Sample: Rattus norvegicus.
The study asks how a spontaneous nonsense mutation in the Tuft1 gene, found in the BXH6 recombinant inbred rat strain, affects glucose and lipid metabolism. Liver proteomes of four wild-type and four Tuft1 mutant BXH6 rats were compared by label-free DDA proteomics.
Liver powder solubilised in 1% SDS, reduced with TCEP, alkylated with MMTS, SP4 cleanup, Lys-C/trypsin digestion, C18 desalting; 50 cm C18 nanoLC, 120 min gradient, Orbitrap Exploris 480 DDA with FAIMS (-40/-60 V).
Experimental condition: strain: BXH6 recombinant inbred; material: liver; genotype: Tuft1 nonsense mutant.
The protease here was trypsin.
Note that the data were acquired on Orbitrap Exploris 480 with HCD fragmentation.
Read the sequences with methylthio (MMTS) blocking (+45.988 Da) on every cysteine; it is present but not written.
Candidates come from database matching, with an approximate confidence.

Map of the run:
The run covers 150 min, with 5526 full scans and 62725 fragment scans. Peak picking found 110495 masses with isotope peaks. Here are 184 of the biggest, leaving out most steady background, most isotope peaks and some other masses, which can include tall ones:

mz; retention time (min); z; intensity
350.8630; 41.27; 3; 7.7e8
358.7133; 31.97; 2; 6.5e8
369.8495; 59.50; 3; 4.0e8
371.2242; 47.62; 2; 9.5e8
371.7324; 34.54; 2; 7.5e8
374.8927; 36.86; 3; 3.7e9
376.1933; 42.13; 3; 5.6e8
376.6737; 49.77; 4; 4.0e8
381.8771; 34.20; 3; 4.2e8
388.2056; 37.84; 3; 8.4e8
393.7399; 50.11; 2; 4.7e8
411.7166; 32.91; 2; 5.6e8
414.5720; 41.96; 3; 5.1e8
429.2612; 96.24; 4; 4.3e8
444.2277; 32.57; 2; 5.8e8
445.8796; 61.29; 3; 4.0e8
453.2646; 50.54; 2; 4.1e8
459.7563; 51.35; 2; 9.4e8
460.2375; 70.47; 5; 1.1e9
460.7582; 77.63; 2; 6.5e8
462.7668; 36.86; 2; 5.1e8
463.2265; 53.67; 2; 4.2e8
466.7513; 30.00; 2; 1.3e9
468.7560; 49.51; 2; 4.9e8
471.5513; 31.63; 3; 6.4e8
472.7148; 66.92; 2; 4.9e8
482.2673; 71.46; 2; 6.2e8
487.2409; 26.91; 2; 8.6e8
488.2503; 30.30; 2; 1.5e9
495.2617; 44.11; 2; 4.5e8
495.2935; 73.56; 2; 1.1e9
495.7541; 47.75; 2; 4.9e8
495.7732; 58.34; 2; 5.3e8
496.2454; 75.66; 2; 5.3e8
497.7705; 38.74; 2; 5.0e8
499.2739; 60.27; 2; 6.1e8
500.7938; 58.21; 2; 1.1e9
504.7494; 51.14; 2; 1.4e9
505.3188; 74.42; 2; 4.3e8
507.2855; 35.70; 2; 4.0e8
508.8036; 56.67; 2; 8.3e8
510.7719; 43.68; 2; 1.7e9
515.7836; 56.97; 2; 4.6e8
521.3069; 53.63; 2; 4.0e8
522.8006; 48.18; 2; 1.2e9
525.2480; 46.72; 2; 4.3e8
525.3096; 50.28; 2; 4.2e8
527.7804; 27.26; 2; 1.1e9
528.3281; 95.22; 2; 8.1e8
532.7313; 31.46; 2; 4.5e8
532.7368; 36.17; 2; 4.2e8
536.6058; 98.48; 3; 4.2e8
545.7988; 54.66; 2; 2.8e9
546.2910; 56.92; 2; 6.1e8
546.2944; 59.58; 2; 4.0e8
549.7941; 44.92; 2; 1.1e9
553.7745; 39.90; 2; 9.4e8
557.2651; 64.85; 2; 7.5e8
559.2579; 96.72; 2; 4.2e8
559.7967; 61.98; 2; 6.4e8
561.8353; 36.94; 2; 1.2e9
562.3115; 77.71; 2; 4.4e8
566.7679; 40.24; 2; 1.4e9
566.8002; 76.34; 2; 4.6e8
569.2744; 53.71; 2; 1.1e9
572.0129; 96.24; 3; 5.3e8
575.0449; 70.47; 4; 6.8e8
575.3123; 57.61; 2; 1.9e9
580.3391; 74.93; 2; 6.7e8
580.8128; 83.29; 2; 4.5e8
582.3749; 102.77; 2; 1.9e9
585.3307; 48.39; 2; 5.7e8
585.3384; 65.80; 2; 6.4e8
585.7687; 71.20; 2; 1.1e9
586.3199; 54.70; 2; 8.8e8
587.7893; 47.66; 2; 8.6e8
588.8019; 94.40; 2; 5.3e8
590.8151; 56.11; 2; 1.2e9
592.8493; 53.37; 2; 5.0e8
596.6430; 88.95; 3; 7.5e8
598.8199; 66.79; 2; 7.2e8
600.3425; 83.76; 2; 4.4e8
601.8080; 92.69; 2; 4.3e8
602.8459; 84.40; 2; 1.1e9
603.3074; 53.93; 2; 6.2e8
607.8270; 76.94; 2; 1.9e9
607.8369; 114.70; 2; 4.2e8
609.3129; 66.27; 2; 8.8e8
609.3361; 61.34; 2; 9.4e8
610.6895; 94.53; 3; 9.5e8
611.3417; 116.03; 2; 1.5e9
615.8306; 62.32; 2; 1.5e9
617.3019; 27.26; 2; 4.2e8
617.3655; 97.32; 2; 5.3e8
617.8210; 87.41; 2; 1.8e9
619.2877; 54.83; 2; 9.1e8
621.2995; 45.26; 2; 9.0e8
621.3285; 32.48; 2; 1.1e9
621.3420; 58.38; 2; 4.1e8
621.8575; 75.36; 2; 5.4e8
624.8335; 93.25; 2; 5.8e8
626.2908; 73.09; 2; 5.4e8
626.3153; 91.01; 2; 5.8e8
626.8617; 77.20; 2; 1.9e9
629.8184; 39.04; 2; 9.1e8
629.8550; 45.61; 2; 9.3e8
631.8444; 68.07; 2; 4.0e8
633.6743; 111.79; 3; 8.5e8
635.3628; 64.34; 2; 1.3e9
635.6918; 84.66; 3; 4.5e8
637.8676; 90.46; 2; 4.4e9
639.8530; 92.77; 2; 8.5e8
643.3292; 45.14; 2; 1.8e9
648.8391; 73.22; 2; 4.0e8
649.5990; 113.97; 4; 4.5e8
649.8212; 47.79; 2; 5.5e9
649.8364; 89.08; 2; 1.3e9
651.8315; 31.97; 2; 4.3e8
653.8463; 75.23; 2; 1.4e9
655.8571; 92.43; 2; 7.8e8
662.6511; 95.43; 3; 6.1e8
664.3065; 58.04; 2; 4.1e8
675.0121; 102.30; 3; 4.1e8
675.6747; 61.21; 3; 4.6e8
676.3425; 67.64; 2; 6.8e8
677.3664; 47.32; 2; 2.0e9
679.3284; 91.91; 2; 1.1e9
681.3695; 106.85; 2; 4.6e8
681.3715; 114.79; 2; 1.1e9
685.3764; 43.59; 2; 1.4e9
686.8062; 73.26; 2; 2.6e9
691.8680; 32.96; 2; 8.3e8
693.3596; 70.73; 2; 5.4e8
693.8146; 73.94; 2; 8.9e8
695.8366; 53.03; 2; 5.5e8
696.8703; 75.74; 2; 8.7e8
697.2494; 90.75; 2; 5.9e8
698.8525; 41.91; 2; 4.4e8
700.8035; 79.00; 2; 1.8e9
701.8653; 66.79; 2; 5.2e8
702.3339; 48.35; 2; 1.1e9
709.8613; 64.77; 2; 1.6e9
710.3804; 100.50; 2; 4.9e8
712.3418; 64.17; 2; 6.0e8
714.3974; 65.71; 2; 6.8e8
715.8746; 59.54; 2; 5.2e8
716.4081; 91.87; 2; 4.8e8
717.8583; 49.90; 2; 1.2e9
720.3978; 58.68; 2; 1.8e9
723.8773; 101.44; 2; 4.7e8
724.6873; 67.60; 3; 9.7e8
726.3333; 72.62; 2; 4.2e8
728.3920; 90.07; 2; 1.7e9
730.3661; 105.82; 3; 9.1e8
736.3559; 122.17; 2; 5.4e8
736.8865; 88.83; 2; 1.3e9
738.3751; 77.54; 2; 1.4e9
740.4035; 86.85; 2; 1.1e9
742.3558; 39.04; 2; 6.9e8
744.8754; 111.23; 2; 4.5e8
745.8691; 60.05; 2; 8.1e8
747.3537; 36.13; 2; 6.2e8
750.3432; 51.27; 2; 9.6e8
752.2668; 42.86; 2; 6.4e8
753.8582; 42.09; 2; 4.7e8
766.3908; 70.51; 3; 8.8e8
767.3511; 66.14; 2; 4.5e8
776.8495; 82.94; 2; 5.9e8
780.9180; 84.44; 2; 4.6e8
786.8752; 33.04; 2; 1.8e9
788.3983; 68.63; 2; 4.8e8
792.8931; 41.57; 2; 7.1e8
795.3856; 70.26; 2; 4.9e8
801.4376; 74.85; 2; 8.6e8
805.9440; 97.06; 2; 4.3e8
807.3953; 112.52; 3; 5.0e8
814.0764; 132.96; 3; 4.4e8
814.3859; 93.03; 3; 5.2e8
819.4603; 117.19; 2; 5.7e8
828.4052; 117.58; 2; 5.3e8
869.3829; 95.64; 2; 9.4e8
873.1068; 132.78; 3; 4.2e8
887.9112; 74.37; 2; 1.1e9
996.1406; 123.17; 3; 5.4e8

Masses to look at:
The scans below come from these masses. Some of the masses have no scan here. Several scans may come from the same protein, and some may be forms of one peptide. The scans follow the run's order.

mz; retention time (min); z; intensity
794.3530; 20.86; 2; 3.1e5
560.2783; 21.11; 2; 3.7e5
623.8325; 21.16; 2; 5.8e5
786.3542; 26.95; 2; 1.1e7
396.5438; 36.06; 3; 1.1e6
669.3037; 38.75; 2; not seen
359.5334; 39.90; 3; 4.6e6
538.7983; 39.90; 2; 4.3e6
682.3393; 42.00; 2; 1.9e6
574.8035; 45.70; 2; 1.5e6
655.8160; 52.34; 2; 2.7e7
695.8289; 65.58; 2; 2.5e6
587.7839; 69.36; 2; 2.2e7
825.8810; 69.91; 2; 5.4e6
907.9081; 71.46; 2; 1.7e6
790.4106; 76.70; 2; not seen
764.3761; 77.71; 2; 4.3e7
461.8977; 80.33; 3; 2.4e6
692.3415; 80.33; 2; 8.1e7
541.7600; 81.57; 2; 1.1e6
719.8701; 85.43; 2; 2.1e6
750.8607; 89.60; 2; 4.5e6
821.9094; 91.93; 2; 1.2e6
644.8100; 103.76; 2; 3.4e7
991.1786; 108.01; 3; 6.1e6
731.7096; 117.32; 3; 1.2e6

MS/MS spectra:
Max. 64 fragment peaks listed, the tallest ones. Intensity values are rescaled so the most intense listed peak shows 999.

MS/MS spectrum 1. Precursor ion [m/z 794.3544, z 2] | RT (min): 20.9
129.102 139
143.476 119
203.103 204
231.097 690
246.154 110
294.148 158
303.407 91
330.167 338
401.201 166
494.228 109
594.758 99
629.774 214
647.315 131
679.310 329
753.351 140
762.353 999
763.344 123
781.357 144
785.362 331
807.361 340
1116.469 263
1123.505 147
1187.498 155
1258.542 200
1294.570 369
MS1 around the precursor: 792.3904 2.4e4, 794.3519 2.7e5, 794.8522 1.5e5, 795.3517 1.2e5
Putative peptide: TEVAAGDHPTDAEM(+15.99)K (secure, 99%)
Source protein: Peptidyl-prolyl cis-trans isomerase FKBP4 (Fkbp4, Q9QVC8)
Peak assignments:
y1-H2O: 129.102
a2: 203.103
b2: 231.097
y2: 294.148
b3: 330.167
b4: 401.201
y4: 494.228
y12++: 629.774
y13++: 679.310
a8: 753.351
prec-CH4SO++: 762.353
b8-H2O: 763.344
b8: 781.357
y7: 807.361
y10: 1116.469
y11-CH4SO: 1123.505
y11: 1187.498
y12: 1258.542
b13: 1294.570

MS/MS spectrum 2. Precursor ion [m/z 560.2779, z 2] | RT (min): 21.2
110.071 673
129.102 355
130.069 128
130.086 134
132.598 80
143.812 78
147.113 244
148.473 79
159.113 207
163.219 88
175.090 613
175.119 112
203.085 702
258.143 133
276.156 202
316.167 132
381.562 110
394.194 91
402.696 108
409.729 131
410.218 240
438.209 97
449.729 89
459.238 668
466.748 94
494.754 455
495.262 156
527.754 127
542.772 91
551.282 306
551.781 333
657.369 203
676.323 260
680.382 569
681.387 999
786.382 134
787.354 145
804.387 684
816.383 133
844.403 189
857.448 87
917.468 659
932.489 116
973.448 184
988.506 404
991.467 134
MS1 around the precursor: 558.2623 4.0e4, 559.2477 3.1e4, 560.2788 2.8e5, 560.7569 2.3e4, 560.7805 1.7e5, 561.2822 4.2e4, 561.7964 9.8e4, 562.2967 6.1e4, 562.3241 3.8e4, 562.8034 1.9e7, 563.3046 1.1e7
Putative peptide: MALQDREEK (secure, 99%)
Source protein: Phospholipid-transporting ATPase (Atp11c, D3ZFC5)
Peak assignments:
y1-H2O: 129.102
y1-NH3: 130.086
y1: 147.113
a2: 175.090
b2: 203.085
y2-H2O: 258.143
y2: 276.156
b3: 316.167
y6++: 402.696
y7++: 459.238
y8++: 494.754
y5: 676.323
y6-H2O: 786.382
y6-NH3: 787.354
y6: 804.387
b7: 844.403
y7: 917.468
b8: 973.448
y8: 988.506

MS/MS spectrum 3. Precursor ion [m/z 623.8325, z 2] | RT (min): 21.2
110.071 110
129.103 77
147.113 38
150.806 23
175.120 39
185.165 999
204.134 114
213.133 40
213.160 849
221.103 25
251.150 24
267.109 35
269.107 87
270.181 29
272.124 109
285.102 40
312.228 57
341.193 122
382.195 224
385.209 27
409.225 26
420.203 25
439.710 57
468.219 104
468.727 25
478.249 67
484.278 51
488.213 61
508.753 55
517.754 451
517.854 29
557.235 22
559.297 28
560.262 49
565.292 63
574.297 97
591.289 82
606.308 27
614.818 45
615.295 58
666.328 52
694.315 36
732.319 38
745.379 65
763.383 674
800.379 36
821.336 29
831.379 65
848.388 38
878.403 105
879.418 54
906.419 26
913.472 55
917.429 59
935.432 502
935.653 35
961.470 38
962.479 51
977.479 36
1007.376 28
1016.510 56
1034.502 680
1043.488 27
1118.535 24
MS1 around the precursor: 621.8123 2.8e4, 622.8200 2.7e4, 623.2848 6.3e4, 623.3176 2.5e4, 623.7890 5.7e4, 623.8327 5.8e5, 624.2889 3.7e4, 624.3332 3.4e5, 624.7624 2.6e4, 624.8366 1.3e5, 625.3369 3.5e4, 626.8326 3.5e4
Putative peptide: VIVGDPTSHHGK (secure, 99%)
Source protein: Complement C2 (Q7TP05)
Peak assignments:
Imm-H: 110.071
y1-H2O: 129.103
y1: 147.113
a2: 185.165
y2: 204.134
b2: 213.160
internal-IVG: 270.181
internal-VGD: 272.124
b3: 312.228
y3: 341.193
y7++: 382.195
internal-IVGD: 385.209
y8++: 439.710
y9++: 468.219
y4: 478.249
b5: 484.278
y10-H2O++: 508.753
y10++: 517.754
y11++: 574.297
prec-H2O++: 614.818
y6: 666.328
y7-H2O: 745.379
y7: 763.383
y8: 878.403
y9-H2O: 917.429
y9: 935.432
y10: 1034.502

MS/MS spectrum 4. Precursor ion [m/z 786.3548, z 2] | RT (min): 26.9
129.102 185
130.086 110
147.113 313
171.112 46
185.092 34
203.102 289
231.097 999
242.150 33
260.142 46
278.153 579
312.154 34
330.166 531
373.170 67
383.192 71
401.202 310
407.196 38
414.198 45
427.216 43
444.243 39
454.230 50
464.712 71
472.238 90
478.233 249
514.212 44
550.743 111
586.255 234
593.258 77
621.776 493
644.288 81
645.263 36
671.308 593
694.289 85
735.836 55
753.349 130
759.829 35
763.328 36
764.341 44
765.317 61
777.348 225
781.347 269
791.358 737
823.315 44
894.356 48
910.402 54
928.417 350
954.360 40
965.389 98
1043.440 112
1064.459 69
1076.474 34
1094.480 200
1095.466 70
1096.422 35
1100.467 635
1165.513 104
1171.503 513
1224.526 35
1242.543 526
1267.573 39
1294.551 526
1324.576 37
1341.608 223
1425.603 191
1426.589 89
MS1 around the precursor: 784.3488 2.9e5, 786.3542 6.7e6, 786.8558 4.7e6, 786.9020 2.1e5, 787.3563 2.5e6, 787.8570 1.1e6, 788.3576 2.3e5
Compared with scan 1, this peptide measures about 16.00 Da lighter. Recurring here: scan 1's b2, b3, b4, b8 and b13. Shifted by that mass: that scan's y2 to 278.153, y4 to 478.233, y7 to 791.358, y10 to 1100.467, y11 to 1171.503.
Putative peptide: TEVAAGDHPTDAEMK (secure, 99%)
Source protein: Peptidyl-prolyl cis-trans isomerase FKBP4 (Fkbp4, Q9QVC8)
Peak assignments:
y1-H2O: 129.102
y1-NH3: 130.086
y1: 147.113
internal-VA: 171.112
a2: 203.102
b2: 231.097
internal-VAA: 242.150
y2-H2O: 260.142
y2: 278.153
b3-H2O: 312.154
b3: 330.166
b4-H2O: 383.192
b4: 401.202
y3: 407.196
a5: 444.243
b5-H2O: 454.230
y8++: 464.712
b5: 472.238
y4: 478.233
internal-PTDAE: 514.212
y10++: 550.743
y11++: 586.255
y5: 593.258
y12++: 621.776
b7: 644.288
y13++: 671.308
y14++: 735.836
a8: 753.349
prec-H2O++: 777.348
b8: 781.347
y7: 791.358
y8-H2O: 910.402
y8: 928.417
y9: 1043.440
b11: 1094.480
y10: 1100.467
b12: 1165.513
y11: 1171.503
y12-H2O: 1224.526
y12: 1242.543
b13: 1294.551
y13-NH3: 1324.576
y13: 1341.608
b14: 1425.603

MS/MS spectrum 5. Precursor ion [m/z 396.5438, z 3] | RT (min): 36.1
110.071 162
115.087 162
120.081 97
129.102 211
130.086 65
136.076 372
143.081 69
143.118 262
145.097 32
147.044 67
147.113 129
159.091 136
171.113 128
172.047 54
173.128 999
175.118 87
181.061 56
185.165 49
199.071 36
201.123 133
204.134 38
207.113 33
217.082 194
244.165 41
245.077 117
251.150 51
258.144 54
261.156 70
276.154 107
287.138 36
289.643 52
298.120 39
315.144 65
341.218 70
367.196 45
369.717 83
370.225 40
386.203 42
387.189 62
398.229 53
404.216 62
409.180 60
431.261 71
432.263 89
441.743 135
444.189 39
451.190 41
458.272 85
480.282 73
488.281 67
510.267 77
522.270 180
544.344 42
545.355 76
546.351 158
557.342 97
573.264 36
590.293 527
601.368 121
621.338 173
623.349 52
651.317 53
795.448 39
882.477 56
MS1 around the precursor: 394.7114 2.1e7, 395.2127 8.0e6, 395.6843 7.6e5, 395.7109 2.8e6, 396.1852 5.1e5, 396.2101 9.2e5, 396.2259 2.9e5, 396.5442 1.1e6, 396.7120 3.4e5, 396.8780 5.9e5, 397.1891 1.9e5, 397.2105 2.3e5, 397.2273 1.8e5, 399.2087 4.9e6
Putative peptide: AAYSGHLDVVR (secure, 99%)
Source protein: Ankrd49 protein (Ankrd49, B1WC29)
Peak assignments:
Imm-H: 110.071
a2: 115.087
Imm-Y: 136.076
b2: 143.081
y1: 175.118
y6++: 369.717
y7++: 398.229
y8++: 441.743
y4: 488.281
y5: 601.368
y7: 795.448
y8: 882.477

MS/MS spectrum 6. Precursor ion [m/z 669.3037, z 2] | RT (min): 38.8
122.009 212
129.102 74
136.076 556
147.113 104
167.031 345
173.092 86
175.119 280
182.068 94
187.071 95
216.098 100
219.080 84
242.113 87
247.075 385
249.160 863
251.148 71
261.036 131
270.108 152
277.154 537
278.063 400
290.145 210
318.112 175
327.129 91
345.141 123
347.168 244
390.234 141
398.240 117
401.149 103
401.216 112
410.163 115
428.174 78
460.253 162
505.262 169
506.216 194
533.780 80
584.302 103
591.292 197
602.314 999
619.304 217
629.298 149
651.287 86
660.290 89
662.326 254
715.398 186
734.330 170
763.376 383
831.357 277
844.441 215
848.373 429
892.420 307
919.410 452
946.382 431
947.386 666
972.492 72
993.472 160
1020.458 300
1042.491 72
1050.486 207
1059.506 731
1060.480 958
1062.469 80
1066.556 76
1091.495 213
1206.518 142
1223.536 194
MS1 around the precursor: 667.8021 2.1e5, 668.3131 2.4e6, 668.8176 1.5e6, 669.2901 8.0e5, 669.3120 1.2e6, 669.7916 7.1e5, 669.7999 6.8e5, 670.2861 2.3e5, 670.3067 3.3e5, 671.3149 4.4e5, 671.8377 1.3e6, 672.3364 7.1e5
Putative peptide: EGTGTETAMIGDR (secure, 99%)
Source protein: Peptidyl-prolyl cis-trans isomerase FKBP4 (Fkbp4, Q9QVC8)
Peak assignments:
y1: 175.119
b2: 187.071
b3-H2O: 270.108
y2: 290.145
b4-H2O: 327.129
b4: 345.141
y3: 347.168
b5-H2O: 428.174
y4: 460.253
y5: 591.292
y6: 662.326
y7: 763.376
y8: 892.420
y9: 993.472
y10: 1050.486

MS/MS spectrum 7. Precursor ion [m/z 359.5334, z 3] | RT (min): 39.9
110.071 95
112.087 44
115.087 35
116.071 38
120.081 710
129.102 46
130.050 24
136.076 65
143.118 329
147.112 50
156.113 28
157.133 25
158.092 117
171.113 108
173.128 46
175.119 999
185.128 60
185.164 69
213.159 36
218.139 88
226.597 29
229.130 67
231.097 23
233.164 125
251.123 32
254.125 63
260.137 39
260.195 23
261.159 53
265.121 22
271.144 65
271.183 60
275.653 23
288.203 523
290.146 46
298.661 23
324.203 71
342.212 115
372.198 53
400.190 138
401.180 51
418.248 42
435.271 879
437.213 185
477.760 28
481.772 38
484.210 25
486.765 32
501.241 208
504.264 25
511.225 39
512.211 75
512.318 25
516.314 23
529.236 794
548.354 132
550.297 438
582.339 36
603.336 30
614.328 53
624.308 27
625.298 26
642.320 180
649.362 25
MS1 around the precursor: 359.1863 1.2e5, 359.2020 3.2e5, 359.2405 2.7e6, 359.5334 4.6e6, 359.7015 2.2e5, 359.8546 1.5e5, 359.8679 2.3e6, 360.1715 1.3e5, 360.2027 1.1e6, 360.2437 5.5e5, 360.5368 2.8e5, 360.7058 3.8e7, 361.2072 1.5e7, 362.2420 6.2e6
Putative peptide: NREELFLR (secure, 99%)
Source protein: Phospholipid-transporting ATPase (Atp11c, D3ZFC5)
Peak assignments:
Imm-R-NH3: 112.087
Imm-F: 120.081
y1-NH3: 158.092
y1: 175.119
y3++: 218.139
internal-LF-CO: 233.164
b2-NH3: 254.125
internal-LF: 261.159
b4++: 265.121
y2: 288.203
a3: 372.198
b3: 400.190
y3-NH3: 418.248
y3: 435.271
y7++: 481.772
a4: 501.241
b4-H2O: 511.225
b4-NH3: 512.211
b4: 529.236
y4: 548.354
a5: 614.328
b5-H2O: 624.308
b5-NH3: 625.298
b5: 642.320

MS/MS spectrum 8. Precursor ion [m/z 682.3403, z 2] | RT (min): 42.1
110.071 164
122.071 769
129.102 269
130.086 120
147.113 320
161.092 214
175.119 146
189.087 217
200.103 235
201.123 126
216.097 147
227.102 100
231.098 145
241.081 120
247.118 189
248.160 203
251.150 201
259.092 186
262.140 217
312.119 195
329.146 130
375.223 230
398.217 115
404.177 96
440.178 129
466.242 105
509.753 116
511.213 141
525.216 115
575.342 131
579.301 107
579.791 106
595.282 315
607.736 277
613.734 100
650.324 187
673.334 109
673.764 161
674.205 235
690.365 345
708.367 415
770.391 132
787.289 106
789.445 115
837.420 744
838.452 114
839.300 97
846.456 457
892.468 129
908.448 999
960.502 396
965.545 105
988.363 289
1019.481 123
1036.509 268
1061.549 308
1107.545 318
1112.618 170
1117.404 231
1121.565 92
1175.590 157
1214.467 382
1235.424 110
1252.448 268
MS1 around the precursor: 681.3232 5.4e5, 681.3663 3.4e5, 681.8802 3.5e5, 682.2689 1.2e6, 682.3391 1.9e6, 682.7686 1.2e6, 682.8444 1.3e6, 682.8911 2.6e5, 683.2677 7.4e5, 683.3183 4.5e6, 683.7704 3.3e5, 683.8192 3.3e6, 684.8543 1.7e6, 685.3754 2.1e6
Putative peptide: TSNTNGVDTVLDK (secure, 99%)
Source protein: Long-chain fatty acid transport protein 2 (Slc27a2, P97524)
Peak assignments:
y1-H2O: 129.102
y1-NH3: 130.086
y1: 147.113
a2: 161.092
b2: 189.087
y2: 262.140
y3: 375.223
b4: 404.177
y5: 575.342
y11-NH3++: 579.791
prec-H2O++: 673.334
y6: 690.365
y8: 846.456
y9: 960.502
y10: 1061.549
y11: 1175.590

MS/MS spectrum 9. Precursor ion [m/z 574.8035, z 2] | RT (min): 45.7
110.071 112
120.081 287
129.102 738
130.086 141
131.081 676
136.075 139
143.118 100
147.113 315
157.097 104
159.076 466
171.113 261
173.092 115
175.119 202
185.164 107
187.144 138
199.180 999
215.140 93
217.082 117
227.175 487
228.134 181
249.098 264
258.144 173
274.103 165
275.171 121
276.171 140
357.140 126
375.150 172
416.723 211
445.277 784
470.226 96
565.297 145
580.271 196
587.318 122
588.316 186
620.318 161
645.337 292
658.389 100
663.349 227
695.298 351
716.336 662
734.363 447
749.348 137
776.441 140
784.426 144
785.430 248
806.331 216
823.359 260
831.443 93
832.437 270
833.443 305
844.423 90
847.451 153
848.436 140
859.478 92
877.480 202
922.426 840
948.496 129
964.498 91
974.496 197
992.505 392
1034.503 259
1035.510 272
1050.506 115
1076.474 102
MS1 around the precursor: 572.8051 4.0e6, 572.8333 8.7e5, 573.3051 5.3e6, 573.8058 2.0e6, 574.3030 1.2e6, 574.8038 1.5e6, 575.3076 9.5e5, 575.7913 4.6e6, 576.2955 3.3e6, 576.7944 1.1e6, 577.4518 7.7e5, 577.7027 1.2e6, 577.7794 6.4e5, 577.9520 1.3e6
Putative peptide: IIVQDGDNFK (secure, 99%)
Source protein: Retinol-binding protein 2 (Rbp2, P06768)
Peak assignments:
Imm-F: 120.081
y1-H2O: 129.102
y1-NH3: 130.086
y1: 147.113
a2: 199.180
b2: 227.175
y2-H2O: 276.171
y5: 580.271
y6: 695.298
y7-NH3: 806.331
y7: 823.359
y8: 922.426
y9: 1035.510

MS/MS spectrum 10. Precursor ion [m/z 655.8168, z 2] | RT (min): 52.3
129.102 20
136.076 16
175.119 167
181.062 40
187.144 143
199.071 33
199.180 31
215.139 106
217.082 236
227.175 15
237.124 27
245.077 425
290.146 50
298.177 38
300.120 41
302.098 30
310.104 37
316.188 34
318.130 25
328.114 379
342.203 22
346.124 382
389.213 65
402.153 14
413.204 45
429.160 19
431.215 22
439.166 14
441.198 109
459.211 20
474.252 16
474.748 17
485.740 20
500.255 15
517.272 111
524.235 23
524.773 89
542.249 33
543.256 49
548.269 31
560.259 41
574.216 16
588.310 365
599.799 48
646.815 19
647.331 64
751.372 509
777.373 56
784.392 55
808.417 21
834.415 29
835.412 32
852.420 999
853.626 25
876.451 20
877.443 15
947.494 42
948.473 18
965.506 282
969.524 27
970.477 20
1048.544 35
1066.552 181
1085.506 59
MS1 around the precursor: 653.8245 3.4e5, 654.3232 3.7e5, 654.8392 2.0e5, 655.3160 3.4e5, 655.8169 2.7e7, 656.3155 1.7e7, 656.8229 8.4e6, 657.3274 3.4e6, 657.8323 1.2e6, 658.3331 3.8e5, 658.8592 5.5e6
Putative peptide: DETLTYAQVDR (secure, 99%)
Source protein: Long-chain fatty acid transport protein 2 (Slc27a2, P97524)
Peak assignments:
Imm-Y: 136.076
y1: 175.119
internal-TL-CO: 187.144
internal-TL: 215.139
a2: 217.082
b2: 245.077
y2: 290.146
internal-TLT-H2O: 298.177
internal-TLT: 316.188
a3: 318.130
b3-H2O: 328.114
b3: 346.124
y3: 389.213
a4: 431.215
b4-H2O: 441.198
b4: 459.211
y8-H2O++: 474.252
y8-NH3++: 474.748
y4: 517.272
y9-H2O++: 524.773
b5-H2O: 542.249
b5: 560.259
y5: 588.310
prec-H2O++: 646.815
y6: 751.372
y7-H2O: 834.415
y7: 852.420
y8-H2O: 947.494
y8-NH3: 948.473
y8: 965.506
y9-H2O: 1048.544
y9: 1066.552

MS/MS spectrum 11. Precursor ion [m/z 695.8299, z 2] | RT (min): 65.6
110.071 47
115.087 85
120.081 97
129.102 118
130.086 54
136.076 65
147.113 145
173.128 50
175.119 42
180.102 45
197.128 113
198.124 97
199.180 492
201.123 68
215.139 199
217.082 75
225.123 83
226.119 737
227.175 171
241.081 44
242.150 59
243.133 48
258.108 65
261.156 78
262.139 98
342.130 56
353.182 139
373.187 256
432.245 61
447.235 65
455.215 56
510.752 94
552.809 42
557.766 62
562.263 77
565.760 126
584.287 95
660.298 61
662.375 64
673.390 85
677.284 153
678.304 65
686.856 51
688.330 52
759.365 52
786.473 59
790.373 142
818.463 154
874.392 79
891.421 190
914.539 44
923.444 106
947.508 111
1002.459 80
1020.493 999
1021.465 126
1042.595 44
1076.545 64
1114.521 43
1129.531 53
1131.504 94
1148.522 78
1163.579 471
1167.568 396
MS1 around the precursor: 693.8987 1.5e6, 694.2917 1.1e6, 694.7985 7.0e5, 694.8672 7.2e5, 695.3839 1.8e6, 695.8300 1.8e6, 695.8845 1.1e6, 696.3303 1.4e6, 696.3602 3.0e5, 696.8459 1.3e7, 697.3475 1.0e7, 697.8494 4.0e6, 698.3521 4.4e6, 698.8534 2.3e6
Putative peptide: ELQETLDDWNK (secure, 99%)
Source protein: Ubiquitin-like modifier activating enzyme 7 (Uba7, A0A8I6G652)
Peak assignments:
y1-H2O: 129.102
y1-NH3: 130.086
y1: 147.113
a2: 215.139
b2-H2O: 225.123
b2: 243.133
y2: 261.156
b3-H2O: 353.182
y3: 447.235
y4: 562.263
y9-H2O++: 565.760
y5: 677.284
y6: 790.373
y7-NH3: 874.392
y7: 891.421
y8-H2O: 1002.459
y9-NH3: 1131.504
y9: 1148.522
Probably co-isolated: LISEEGVDSLTVK (2+), giving b2 227.175, y6 662.375, y8 818.463, y9 947.508, y10 1076.545, y11 1163.579

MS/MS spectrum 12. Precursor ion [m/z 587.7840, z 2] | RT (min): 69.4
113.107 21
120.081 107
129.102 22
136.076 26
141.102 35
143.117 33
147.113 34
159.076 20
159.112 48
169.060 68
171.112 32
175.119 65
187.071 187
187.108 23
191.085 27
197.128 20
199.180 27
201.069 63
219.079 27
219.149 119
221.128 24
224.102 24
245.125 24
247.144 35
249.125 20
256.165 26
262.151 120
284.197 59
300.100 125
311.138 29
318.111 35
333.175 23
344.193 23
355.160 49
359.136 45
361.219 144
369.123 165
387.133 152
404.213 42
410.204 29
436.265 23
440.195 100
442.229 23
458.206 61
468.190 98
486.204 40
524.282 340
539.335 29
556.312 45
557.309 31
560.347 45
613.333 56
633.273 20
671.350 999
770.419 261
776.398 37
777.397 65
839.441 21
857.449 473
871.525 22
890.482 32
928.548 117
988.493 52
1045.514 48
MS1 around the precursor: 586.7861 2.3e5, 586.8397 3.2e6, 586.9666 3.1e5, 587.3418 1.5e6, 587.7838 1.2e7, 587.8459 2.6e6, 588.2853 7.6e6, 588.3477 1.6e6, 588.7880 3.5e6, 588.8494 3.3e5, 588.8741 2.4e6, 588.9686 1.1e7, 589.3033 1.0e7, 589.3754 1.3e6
Putative peptide: EGMSVFYVSR (secure, 99%)
Source protein: a variant or close relative of Long-chain fatty acid transport protein 2 (Slc27a2, P97524)
Peak assignments:
Imm-F: 120.081
Imm-Y: 136.076
a2: 159.076
internal-SV-CO: 159.112
b2-H2O: 169.060
y1: 175.119
b2: 187.071
internal-SV: 187.108
internal-MS-CO: 191.085
internal-MS-H2O: 201.069
internal-MS: 219.079
internal-VF-CO: 219.149
y2-NH3: 245.125
internal-VF: 247.144
y2: 262.151
b3-H2O: 300.100
internal-FY: 311.138
b3: 318.111
y3-NH3: 344.193
y3: 361.219
b4-H2O: 387.133
internal-VFY: 410.204
b5-H2O: 486.204
y4: 524.282
b6-H2O: 633.273
y5: 671.350
y6: 770.419
y7-H2O: 839.441
y7: 857.449
y8: 988.493
y9: 1045.514

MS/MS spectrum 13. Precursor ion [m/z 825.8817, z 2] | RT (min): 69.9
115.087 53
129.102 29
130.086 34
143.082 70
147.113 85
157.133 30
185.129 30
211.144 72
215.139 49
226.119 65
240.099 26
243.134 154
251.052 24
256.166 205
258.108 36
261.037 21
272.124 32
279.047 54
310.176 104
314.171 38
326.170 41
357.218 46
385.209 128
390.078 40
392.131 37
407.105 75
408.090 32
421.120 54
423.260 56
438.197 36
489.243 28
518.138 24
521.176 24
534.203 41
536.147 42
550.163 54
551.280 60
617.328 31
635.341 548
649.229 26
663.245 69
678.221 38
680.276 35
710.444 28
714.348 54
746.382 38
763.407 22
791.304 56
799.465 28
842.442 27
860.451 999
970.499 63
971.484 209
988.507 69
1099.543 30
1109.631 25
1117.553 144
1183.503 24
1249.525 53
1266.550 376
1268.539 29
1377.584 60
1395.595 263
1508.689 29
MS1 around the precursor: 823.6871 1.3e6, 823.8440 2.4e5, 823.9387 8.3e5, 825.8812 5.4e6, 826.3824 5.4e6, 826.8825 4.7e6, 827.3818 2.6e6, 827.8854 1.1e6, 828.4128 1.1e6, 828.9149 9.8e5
Putative peptide: AAIECEQPQPDLYK (secure, 99%)
Source protein: Phospholipid-transporting ATPase (Atp11c, D3ZFC5)
Peak assignments:
a2: 115.087
y1-H2O: 129.102
y1-NH3: 130.086
b2: 143.082
y1: 147.113
internal-AI-CO: 157.133
internal-AI: 185.129
internal-IE-CO: 215.139
internal-QP: 226.119
internal-EQ-H2O: 240.099
internal-IE: 243.134
internal-EC-CO: 251.052
b3: 256.166
internal-EQ: 258.108
internal-EC-H2O: 261.037
internal-EC: 279.047
y2: 310.176
internal-AIE: 314.171
internal-PDL: 326.170
b4: 385.209
internal-ECE-H2O: 390.078
internal-IEC: 392.131
internal-CEQ: 407.105
internal-ECE: 408.090
y3: 423.260
internal-PQPD: 438.197
internal-IECE: 521.176
b5: 534.203
internal-ECEQ: 536.147
internal-PQPDL: 551.280
y5-H2O: 617.328
y5: 635.341
b6: 663.245
internal-PQPDLY: 714.348
b7: 791.304
y7-H2O: 842.442
y7: 860.451
y8-H2O: 970.499
y8-NH3: 971.484
y8: 988.507
y9-H2O: 1099.543
y9: 1117.553
y10-NH3: 1249.525
y10: 1266.550
y11-H2O: 1377.584
y11: 1395.595
y12: 1508.689

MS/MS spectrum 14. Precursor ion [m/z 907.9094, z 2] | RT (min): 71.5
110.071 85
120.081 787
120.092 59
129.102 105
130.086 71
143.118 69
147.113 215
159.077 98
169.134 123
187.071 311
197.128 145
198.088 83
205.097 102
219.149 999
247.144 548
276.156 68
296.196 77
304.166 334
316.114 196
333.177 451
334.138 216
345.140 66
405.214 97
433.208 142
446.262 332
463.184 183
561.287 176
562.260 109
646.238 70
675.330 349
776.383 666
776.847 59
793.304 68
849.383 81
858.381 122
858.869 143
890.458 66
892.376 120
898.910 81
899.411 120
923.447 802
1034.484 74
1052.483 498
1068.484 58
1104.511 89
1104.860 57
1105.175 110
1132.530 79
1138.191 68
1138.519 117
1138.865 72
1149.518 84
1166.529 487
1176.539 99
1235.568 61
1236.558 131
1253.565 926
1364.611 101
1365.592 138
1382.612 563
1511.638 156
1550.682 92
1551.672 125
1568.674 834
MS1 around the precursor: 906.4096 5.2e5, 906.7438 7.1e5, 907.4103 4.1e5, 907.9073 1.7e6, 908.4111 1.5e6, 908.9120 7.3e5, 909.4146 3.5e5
Putative peptide: VFGEESNEFTNDLGEK (secure, 99%)
Source protein: inositol-1,4-bisphosphate 1-phosphatase (Inpp1, A0ABK0LV86)
Peak assignments:
Imm-F: 120.081
y1-H2O: 129.102
y1-NH3: 130.086
y1: 147.113
internal-GE-CO: 159.077
internal-GE: 187.071
internal-FG: 205.097
a2: 219.149
b2: 247.144
y2: 276.156
b3: 304.166
internal-GEE: 316.114
y3: 333.177
internal-FGE: 334.138
a4: 405.214
b4: 433.208
y4: 446.262
internal-FGEE: 463.184
y5: 561.287
y6: 675.330
y7: 776.383
y15++: 858.381
b8: 892.376
prec-H2O++: 898.910
prec-H2O++ isotope: 899.411
y8: 923.447
y9-H2O: 1034.484
y9: 1052.483
y10-NH3: 1149.518
y10: 1166.529
y11-H2O: 1235.568
y11: 1253.565
y12-H2O: 1364.611
y12-NH3: 1365.592
y12: 1382.612
y13: 1511.638
y14: 1568.674

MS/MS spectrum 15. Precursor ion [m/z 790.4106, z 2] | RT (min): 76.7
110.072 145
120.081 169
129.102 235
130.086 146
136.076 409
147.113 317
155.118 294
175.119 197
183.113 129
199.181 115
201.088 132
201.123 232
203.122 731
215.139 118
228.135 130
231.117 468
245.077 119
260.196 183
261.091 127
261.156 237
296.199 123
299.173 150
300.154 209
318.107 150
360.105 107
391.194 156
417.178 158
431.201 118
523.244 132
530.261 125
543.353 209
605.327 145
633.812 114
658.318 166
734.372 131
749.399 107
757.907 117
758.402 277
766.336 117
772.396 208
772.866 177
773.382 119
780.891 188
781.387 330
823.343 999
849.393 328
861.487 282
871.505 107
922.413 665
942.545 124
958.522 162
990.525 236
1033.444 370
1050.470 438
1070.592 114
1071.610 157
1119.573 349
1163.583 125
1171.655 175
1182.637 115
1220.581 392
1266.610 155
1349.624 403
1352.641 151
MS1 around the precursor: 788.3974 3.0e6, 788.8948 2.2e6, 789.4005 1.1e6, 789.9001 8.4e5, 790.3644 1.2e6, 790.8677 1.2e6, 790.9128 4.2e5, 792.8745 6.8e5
Putative peptide: VTLM(+15.99)EEGFNPSVIK (secure, 99%)
Source protein: Long-chain fatty acid transport protein 2 (Slc27a2, P97524)
Peak assignments:
Imm-F: 120.081
y1-H2O: 129.102
y1-NH3: 130.086
y1: 147.113
b2-H2O: 183.113
b2: 201.123
y2: 260.196
b3-H2O: 296.199
y5: 543.353
y11++: 633.812
y8: 861.487
y9: 990.525
y10: 1119.573
y11: 1266.610

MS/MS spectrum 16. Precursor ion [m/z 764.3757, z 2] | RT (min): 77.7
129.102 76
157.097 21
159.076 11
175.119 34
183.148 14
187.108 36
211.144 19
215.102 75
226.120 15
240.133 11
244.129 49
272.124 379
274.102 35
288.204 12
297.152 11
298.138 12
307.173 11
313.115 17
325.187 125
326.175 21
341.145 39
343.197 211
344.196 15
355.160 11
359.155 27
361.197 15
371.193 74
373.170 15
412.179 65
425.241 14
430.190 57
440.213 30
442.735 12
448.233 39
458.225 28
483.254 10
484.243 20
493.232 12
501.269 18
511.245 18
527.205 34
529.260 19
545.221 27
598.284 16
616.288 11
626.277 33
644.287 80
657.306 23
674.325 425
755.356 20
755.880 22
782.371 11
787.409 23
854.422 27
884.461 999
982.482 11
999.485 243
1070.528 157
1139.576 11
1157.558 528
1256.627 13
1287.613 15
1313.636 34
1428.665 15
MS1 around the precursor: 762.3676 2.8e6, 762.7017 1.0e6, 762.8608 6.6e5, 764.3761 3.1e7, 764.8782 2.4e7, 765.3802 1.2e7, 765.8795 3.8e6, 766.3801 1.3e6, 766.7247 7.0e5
Putative peptide: VDGVSADPIPESWR (secure, 99%)
Source protein: Long-chain fatty acid transport protein 2 (Slc27a2, P97524)
Peak assignments:
internal-GV-CO: 129.102
internal-GV: 157.097
internal-SA: 159.076
y1: 175.119
internal-PI-CO: 183.148
a2: 187.108
internal-PI: 211.144
b2: 215.102
a3: 244.129
b3: 272.124
internal-SAD: 274.102
a4: 343.197
internal-DGVS: 359.155
y2: 361.197
b4: 371.193
internal-VSAD: 373.170
b5-H2O: 440.213
y7++: 442.735
y3: 448.233
b5: 458.225
a6: 501.269
b6-H2O: 511.245
b6: 529.260
b7-H2O: 626.277
b7: 644.287
y5-NH3: 657.306
y5: 674.325
y6: 787.409
b9: 854.422
y7: 884.461
y8: 999.485
y9: 1070.528
y10: 1157.558
y11: 1256.627
y12: 1313.636
y13: 1428.665

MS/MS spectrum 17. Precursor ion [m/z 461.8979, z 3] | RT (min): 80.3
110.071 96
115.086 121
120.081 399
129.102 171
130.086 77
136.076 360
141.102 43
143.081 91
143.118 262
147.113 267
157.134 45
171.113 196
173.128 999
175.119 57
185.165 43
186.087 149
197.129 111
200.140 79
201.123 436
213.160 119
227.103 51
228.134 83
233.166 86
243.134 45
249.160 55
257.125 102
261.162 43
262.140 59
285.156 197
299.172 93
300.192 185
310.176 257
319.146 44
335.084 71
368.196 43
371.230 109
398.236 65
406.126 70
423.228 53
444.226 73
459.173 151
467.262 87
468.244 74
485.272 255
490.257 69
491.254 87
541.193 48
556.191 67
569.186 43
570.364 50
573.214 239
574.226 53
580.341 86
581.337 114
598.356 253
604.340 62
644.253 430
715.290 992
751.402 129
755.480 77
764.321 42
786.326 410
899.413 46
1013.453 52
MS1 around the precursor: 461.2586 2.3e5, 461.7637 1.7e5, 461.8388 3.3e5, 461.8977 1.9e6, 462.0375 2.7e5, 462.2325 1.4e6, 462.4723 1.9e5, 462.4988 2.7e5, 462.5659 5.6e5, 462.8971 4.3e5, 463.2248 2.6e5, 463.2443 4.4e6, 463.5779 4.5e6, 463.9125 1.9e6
Putative peptide: SLVANLAAANCYK (secure, 99%)
Source protein: Adenosine kinase (Adk, Q64640)
Peak assignments:
internal-AA-CO: 115.086
y1-H2O: 129.102
y1-NH3: 130.086
Imm-Y: 136.076
internal-AA: 143.081
internal-VA-CO: 143.118
y1: 147.113
internal-VA: 171.113
a2: 173.128
internal-LV-CO: 185.165
internal-AN: 186.087
internal-NL-CO: 200.140
b2: 201.123
internal-LV: 213.160
internal-NL: 228.134
internal-AAN: 257.125
internal-VAN: 285.156
internal-ANL: 299.172
b3: 300.192
y2: 310.176
internal-ANC: 335.084
b4: 371.230
y3: 459.173
b5-H2O: 467.262
b5-NH3: 468.244
b5: 485.272
y4-NH3: 556.191
a6: 570.364
y4: 573.214
b6-H2O: 580.341
b6: 598.356
y5: 644.253
y6: 715.290
y7: 786.326
y8: 899.413
y9: 1013.453

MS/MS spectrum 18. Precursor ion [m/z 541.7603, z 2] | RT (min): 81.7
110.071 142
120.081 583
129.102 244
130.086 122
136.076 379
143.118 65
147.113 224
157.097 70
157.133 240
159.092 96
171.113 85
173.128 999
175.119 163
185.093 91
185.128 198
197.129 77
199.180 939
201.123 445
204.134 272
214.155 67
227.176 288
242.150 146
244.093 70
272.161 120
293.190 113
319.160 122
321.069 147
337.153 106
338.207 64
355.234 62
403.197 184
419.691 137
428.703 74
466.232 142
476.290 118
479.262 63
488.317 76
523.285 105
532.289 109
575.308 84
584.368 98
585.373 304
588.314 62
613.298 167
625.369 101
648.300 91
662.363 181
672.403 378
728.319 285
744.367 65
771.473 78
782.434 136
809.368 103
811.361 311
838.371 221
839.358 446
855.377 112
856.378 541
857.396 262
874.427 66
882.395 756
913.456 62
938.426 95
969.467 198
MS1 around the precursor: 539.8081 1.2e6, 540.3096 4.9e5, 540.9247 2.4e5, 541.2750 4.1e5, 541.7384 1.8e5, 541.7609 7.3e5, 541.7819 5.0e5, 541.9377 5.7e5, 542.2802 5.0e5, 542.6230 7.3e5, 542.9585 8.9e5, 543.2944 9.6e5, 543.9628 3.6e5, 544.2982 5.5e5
Putative peptide: SIACWTLSR (secure, 99%)
Source protein: a variant or close relative of Transportin 1 (Tnpo1, A0A8I6AK79)
Peak assignments:
Imm-W: 159.092
a2: 173.128
y1: 175.119
b2: 201.123
b3: 272.161
y5: 662.363
y6: 811.361
y7: 882.395
Probably co-isolated: LCNPPVNAVSPTVIR (3+), giving y4 488.317, y5 585.373, y6 672.403, y7 771.473

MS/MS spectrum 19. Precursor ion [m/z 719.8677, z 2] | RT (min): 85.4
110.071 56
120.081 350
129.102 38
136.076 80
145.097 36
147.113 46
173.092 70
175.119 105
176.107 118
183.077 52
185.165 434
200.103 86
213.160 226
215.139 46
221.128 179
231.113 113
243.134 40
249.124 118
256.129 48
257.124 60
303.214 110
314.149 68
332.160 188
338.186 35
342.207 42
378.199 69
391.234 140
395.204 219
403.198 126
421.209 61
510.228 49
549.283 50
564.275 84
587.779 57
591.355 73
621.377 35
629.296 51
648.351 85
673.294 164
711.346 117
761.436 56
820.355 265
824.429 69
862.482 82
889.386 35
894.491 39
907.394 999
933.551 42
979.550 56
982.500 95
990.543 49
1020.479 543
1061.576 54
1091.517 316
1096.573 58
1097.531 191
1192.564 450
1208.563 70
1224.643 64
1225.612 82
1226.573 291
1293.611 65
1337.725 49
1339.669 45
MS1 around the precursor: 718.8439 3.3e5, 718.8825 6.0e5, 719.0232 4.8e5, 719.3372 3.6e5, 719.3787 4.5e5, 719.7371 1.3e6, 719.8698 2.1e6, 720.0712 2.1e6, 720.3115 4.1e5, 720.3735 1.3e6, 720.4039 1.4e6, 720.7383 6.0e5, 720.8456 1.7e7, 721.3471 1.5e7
Putative peptide: VLEDGTLFWSGSK (secure, 99%)
Source protein: Ubiquitin-like modifier activating enzyme 7 (Uba7, A0A8I6G652)
Peak assignments:
Imm-F: 120.081
y1-H2O: 129.102
y1: 147.113
a2: 185.165
b2: 213.160
b3: 342.207
y4: 378.199
y5: 564.275
y6: 711.346
y7: 824.429
y9: 982.500
y10: 1097.531
y11-H2O: 1208.563
y11: 1226.573
y12: 1339.669

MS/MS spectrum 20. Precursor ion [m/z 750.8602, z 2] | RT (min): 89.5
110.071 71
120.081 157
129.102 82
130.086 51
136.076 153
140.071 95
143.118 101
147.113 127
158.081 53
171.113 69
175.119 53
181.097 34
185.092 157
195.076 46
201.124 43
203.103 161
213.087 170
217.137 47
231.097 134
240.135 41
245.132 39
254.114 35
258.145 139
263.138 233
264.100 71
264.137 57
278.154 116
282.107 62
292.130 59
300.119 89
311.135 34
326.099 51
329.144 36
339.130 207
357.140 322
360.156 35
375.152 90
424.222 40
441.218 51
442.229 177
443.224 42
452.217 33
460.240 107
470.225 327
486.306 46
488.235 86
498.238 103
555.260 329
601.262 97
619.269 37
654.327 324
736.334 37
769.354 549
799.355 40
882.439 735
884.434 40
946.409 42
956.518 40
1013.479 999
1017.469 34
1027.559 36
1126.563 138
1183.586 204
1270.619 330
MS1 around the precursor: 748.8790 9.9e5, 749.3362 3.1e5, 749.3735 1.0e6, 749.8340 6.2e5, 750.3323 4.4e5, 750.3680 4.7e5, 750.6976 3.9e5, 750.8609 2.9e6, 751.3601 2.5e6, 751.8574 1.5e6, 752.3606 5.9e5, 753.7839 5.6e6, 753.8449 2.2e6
Putative peptide: ETSGLMLDVGGYMK (secure, 99%)
Source protein: Phospholysine phosphohistidine inorganic pyrophosphate phosphatase (Lhpp, Q5I0D5)
Peak assignments:
y1-H2O: 129.102
y1-NH3: 130.086
Imm-Y: 136.076
internal-GL-CO: 143.118
y1: 147.113
internal-GL: 171.113
a2: 203.103
b2-H2O: 213.087
internal-LM-CO: 217.137
b2: 231.097
internal-SGL-H2O: 240.135
internal-LM: 245.132
internal-SGL: 258.145
y2: 278.154
b3-H2O: 300.119
internal-DVGG: 329.144
b4-H2O: 357.140
internal-MLD: 360.156
b4: 375.152
y3: 441.218
a5: 460.240
b5-H2O: 470.225
b5: 488.235
y4: 498.238
y5: 555.260
b6-H2O: 601.262
b6: 619.269
y6: 654.327
y7: 769.354
y8: 882.439
y9: 1013.479
y10: 1126.563
y11: 1183.586
y12: 1270.619

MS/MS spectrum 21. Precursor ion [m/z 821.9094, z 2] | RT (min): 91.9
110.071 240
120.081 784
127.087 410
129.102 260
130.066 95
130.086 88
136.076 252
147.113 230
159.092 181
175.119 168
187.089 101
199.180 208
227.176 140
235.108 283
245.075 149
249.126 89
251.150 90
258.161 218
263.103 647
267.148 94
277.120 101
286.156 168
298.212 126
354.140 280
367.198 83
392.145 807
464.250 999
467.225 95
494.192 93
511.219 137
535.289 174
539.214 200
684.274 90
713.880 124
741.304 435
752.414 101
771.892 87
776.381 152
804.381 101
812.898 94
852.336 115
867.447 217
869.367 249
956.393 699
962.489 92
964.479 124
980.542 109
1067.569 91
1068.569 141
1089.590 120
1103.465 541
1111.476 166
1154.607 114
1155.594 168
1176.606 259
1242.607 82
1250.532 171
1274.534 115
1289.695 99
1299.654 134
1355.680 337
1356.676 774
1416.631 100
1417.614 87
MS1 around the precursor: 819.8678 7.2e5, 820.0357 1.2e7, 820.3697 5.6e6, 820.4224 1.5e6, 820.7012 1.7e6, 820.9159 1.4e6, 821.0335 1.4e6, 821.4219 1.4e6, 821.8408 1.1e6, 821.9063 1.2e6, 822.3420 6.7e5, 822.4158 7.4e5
Putative peptide: TDHLSWEWNLTIK (probable, 90%)
Source protein: Rho GDP-dissociation inhibitor 1 (Arhgdia, Q5XI73)
Peak assignments:
Imm-H: 110.071
y1-H2O: 129.102
y1-NH3: 130.086
y1: 147.113
Imm-W: 159.092
b3: 354.140
b4: 467.225
y11++: 713.880
prec-H2O++: 812.898
b7: 869.367
y8: 1089.590
y9: 1176.606
y10: 1289.695

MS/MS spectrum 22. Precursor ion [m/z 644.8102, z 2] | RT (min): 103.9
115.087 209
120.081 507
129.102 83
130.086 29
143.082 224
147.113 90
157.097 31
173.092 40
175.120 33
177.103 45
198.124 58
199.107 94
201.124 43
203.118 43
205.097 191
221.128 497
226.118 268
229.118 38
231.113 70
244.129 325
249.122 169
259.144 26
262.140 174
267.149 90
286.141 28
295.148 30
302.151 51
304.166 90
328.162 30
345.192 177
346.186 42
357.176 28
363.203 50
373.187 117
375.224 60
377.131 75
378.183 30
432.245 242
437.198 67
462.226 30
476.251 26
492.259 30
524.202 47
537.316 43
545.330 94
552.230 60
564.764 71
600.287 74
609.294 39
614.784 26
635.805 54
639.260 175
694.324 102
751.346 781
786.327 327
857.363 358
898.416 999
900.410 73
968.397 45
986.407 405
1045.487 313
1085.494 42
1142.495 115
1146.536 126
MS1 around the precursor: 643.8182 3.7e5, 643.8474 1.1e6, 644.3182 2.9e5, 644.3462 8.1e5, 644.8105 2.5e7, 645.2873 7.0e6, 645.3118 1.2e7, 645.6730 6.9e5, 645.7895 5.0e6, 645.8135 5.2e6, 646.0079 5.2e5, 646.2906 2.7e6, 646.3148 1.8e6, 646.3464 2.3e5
Putative peptide: AATFFGCIGIDK (secure, 99%)
Source protein: Adenosine kinase (Adk, Q64640)
Peak assignments:
a2: 115.087
Imm-F: 120.081
y1-H2O: 129.102
y1-NH3: 130.086
b2: 143.082
y1: 147.113
internal-AT: 173.092
internal-ID-CO: 201.124
internal-TF-CO: 221.128
b3-H2O: 226.118
internal-ID: 229.118
internal-TF-H2O: 231.113
b3: 244.129
internal-TF: 249.122
y2: 262.140
internal-GID: 286.141
b4-H2O: 373.187
y3: 375.224
internal-GCIG: 377.131
y4: 432.245
y5: 545.330
y10-H2O++: 564.764
y11-H2O++: 600.287
y11++: 609.294
prec-H2O++: 635.805
y6: 694.324
y7: 751.346
b8: 857.363
y8: 898.416
y9: 1045.487
b11: 1142.495
y10: 1146.536
Probably co-isolated: FGVEAFSDCLR (2+), giving y1 175.120, b2 205.097, b3 304.166, y3 437.198, y4 552.230, y5 639.260, y6 786.327, y8 986.407

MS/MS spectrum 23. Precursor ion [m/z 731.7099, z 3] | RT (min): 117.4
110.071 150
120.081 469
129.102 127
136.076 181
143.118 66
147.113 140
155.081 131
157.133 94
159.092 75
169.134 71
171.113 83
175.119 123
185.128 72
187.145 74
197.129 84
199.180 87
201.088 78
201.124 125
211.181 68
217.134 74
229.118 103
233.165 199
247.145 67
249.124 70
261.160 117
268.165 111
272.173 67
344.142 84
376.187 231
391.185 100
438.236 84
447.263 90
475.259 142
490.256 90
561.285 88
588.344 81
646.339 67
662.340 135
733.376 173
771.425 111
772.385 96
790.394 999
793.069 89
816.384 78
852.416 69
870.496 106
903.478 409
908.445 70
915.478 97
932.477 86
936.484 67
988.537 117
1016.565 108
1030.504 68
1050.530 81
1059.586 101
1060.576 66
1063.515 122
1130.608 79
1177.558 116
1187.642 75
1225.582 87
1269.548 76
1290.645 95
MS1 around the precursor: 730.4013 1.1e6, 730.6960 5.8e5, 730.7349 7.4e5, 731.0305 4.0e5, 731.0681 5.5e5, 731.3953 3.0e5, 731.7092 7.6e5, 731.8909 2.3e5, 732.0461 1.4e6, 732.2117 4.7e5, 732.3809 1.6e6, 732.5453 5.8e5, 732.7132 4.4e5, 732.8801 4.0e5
Putative peptide: IFDVIETNMNLIGATAVEDK (secure, 99%)
Source protein: Phospholipid-transporting ATPase (Atp11c, D3ZFC5)
Peak assignments:
Imm-F: 120.081
y1-H2O: 129.102
internal-IG-CO: 143.118
y1: 147.113
internal-IG: 171.113
internal-VE-CO: 201.124
internal-VE: 229.118
a2: 233.165
b2: 261.160
b3: 376.187
y3: 391.185
a4: 447.263
b4: 475.259
y4: 490.256
y5: 561.285
b5: 588.344
y6: 662.340
y7: 733.376
y8-H2O: 772.385
y8: 790.394
y9: 903.478
b8: 932.477
y10: 1016.565
b9: 1063.515
y11: 1130.608
b10: 1177.558
b11: 1290.645

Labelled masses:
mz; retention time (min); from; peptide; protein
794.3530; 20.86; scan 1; TEVAAGDHPTDAEM(+15.99)K; Fkbp4
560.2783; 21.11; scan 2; MALQDREEK; Atp11c
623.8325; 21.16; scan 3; VIVGDPTSHHGK; Complement C2 (Q7TP05)
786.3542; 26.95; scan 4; TEVAAGDHPTDAEMK; Fkbp4
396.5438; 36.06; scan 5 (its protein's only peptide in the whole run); AAYSGHLDVVR; Ankrd49 (rests on one peptide)
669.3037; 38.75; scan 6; EGTGTETAMIGDR; Fkbp4
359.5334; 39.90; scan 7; NREELFLR; Atp11c
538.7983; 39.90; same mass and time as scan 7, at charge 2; NREELFLR; Atp11c
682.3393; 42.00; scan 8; TSNTNGVDTVLDK; Slc27a2
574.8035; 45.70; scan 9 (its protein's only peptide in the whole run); IIVQDGDNFK; Rbp2 (rests on one peptide)
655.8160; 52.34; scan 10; DETLTYAQVDR; Slc27a2
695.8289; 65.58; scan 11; ELQETLDDWNK; Uba7
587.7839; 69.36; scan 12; EGMSVFYVSR; a variant or close relative of Slc27a2
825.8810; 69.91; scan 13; AAIECEQPQPDLYK; Atp11c
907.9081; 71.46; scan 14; VFGEESNEFTNDLGEK; Inpp1
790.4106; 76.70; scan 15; VTLM(+15.99)EEGFNPSVIK; Slc27a2
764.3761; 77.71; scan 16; VDGVSADPIPESWR; Slc27a2
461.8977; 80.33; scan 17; SLVANLAAANCYK; Adk
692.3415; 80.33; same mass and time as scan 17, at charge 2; SLVANLAAANCYK; Adk
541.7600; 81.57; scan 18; SIACWTLSR; a variant or close relative of Tnpo1
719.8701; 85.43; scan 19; VLEDGTLFWSGSK; Uba7
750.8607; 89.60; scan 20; ETSGLMLDVGGYMK; Lhpp
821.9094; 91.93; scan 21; TDHLSWEWNLTIK; Arhgdia
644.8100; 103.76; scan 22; AATFFGCIGIDK; Adk
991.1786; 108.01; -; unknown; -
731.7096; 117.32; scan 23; IFDVIETNMNLIGATAVEDK; Atp11c

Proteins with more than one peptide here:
- Scans 1, 4 and 6: 2 peptides of Peptidyl-prolyl cis-trans isomerase FKBP4 (Fkbp4, Q9QVC8). These scans cover residues 40-52 and 427-441 of its 458 residues.
- Scans 2, 7, 13 and 23: 4 peptides of Phospholipid-transporting ATPase (Atp11c, D3ZFC5). These scans cover residues 207-220, 457-464, 620-628 and 632-651 of its 1151 residues.
- Scans 8, 10, 12, 15 and 16: 5 peptides of Long-chain fatty acid transport protein 2 (Slc27a2, P97524) or of its close relatives.
- Scans 11 and 19: 2 peptides of Ubiquitin-like modifier activating enzyme 7 (Uba7, A0A8I6G652). These scans cover residues 708-720 and 792-802 of its 992 residues.
- Scans 17 and 22: 2 peptides of Adenosine kinase (Adk, Q64640). These scans cover residues 99-110 and 149-161 of its 361 residues.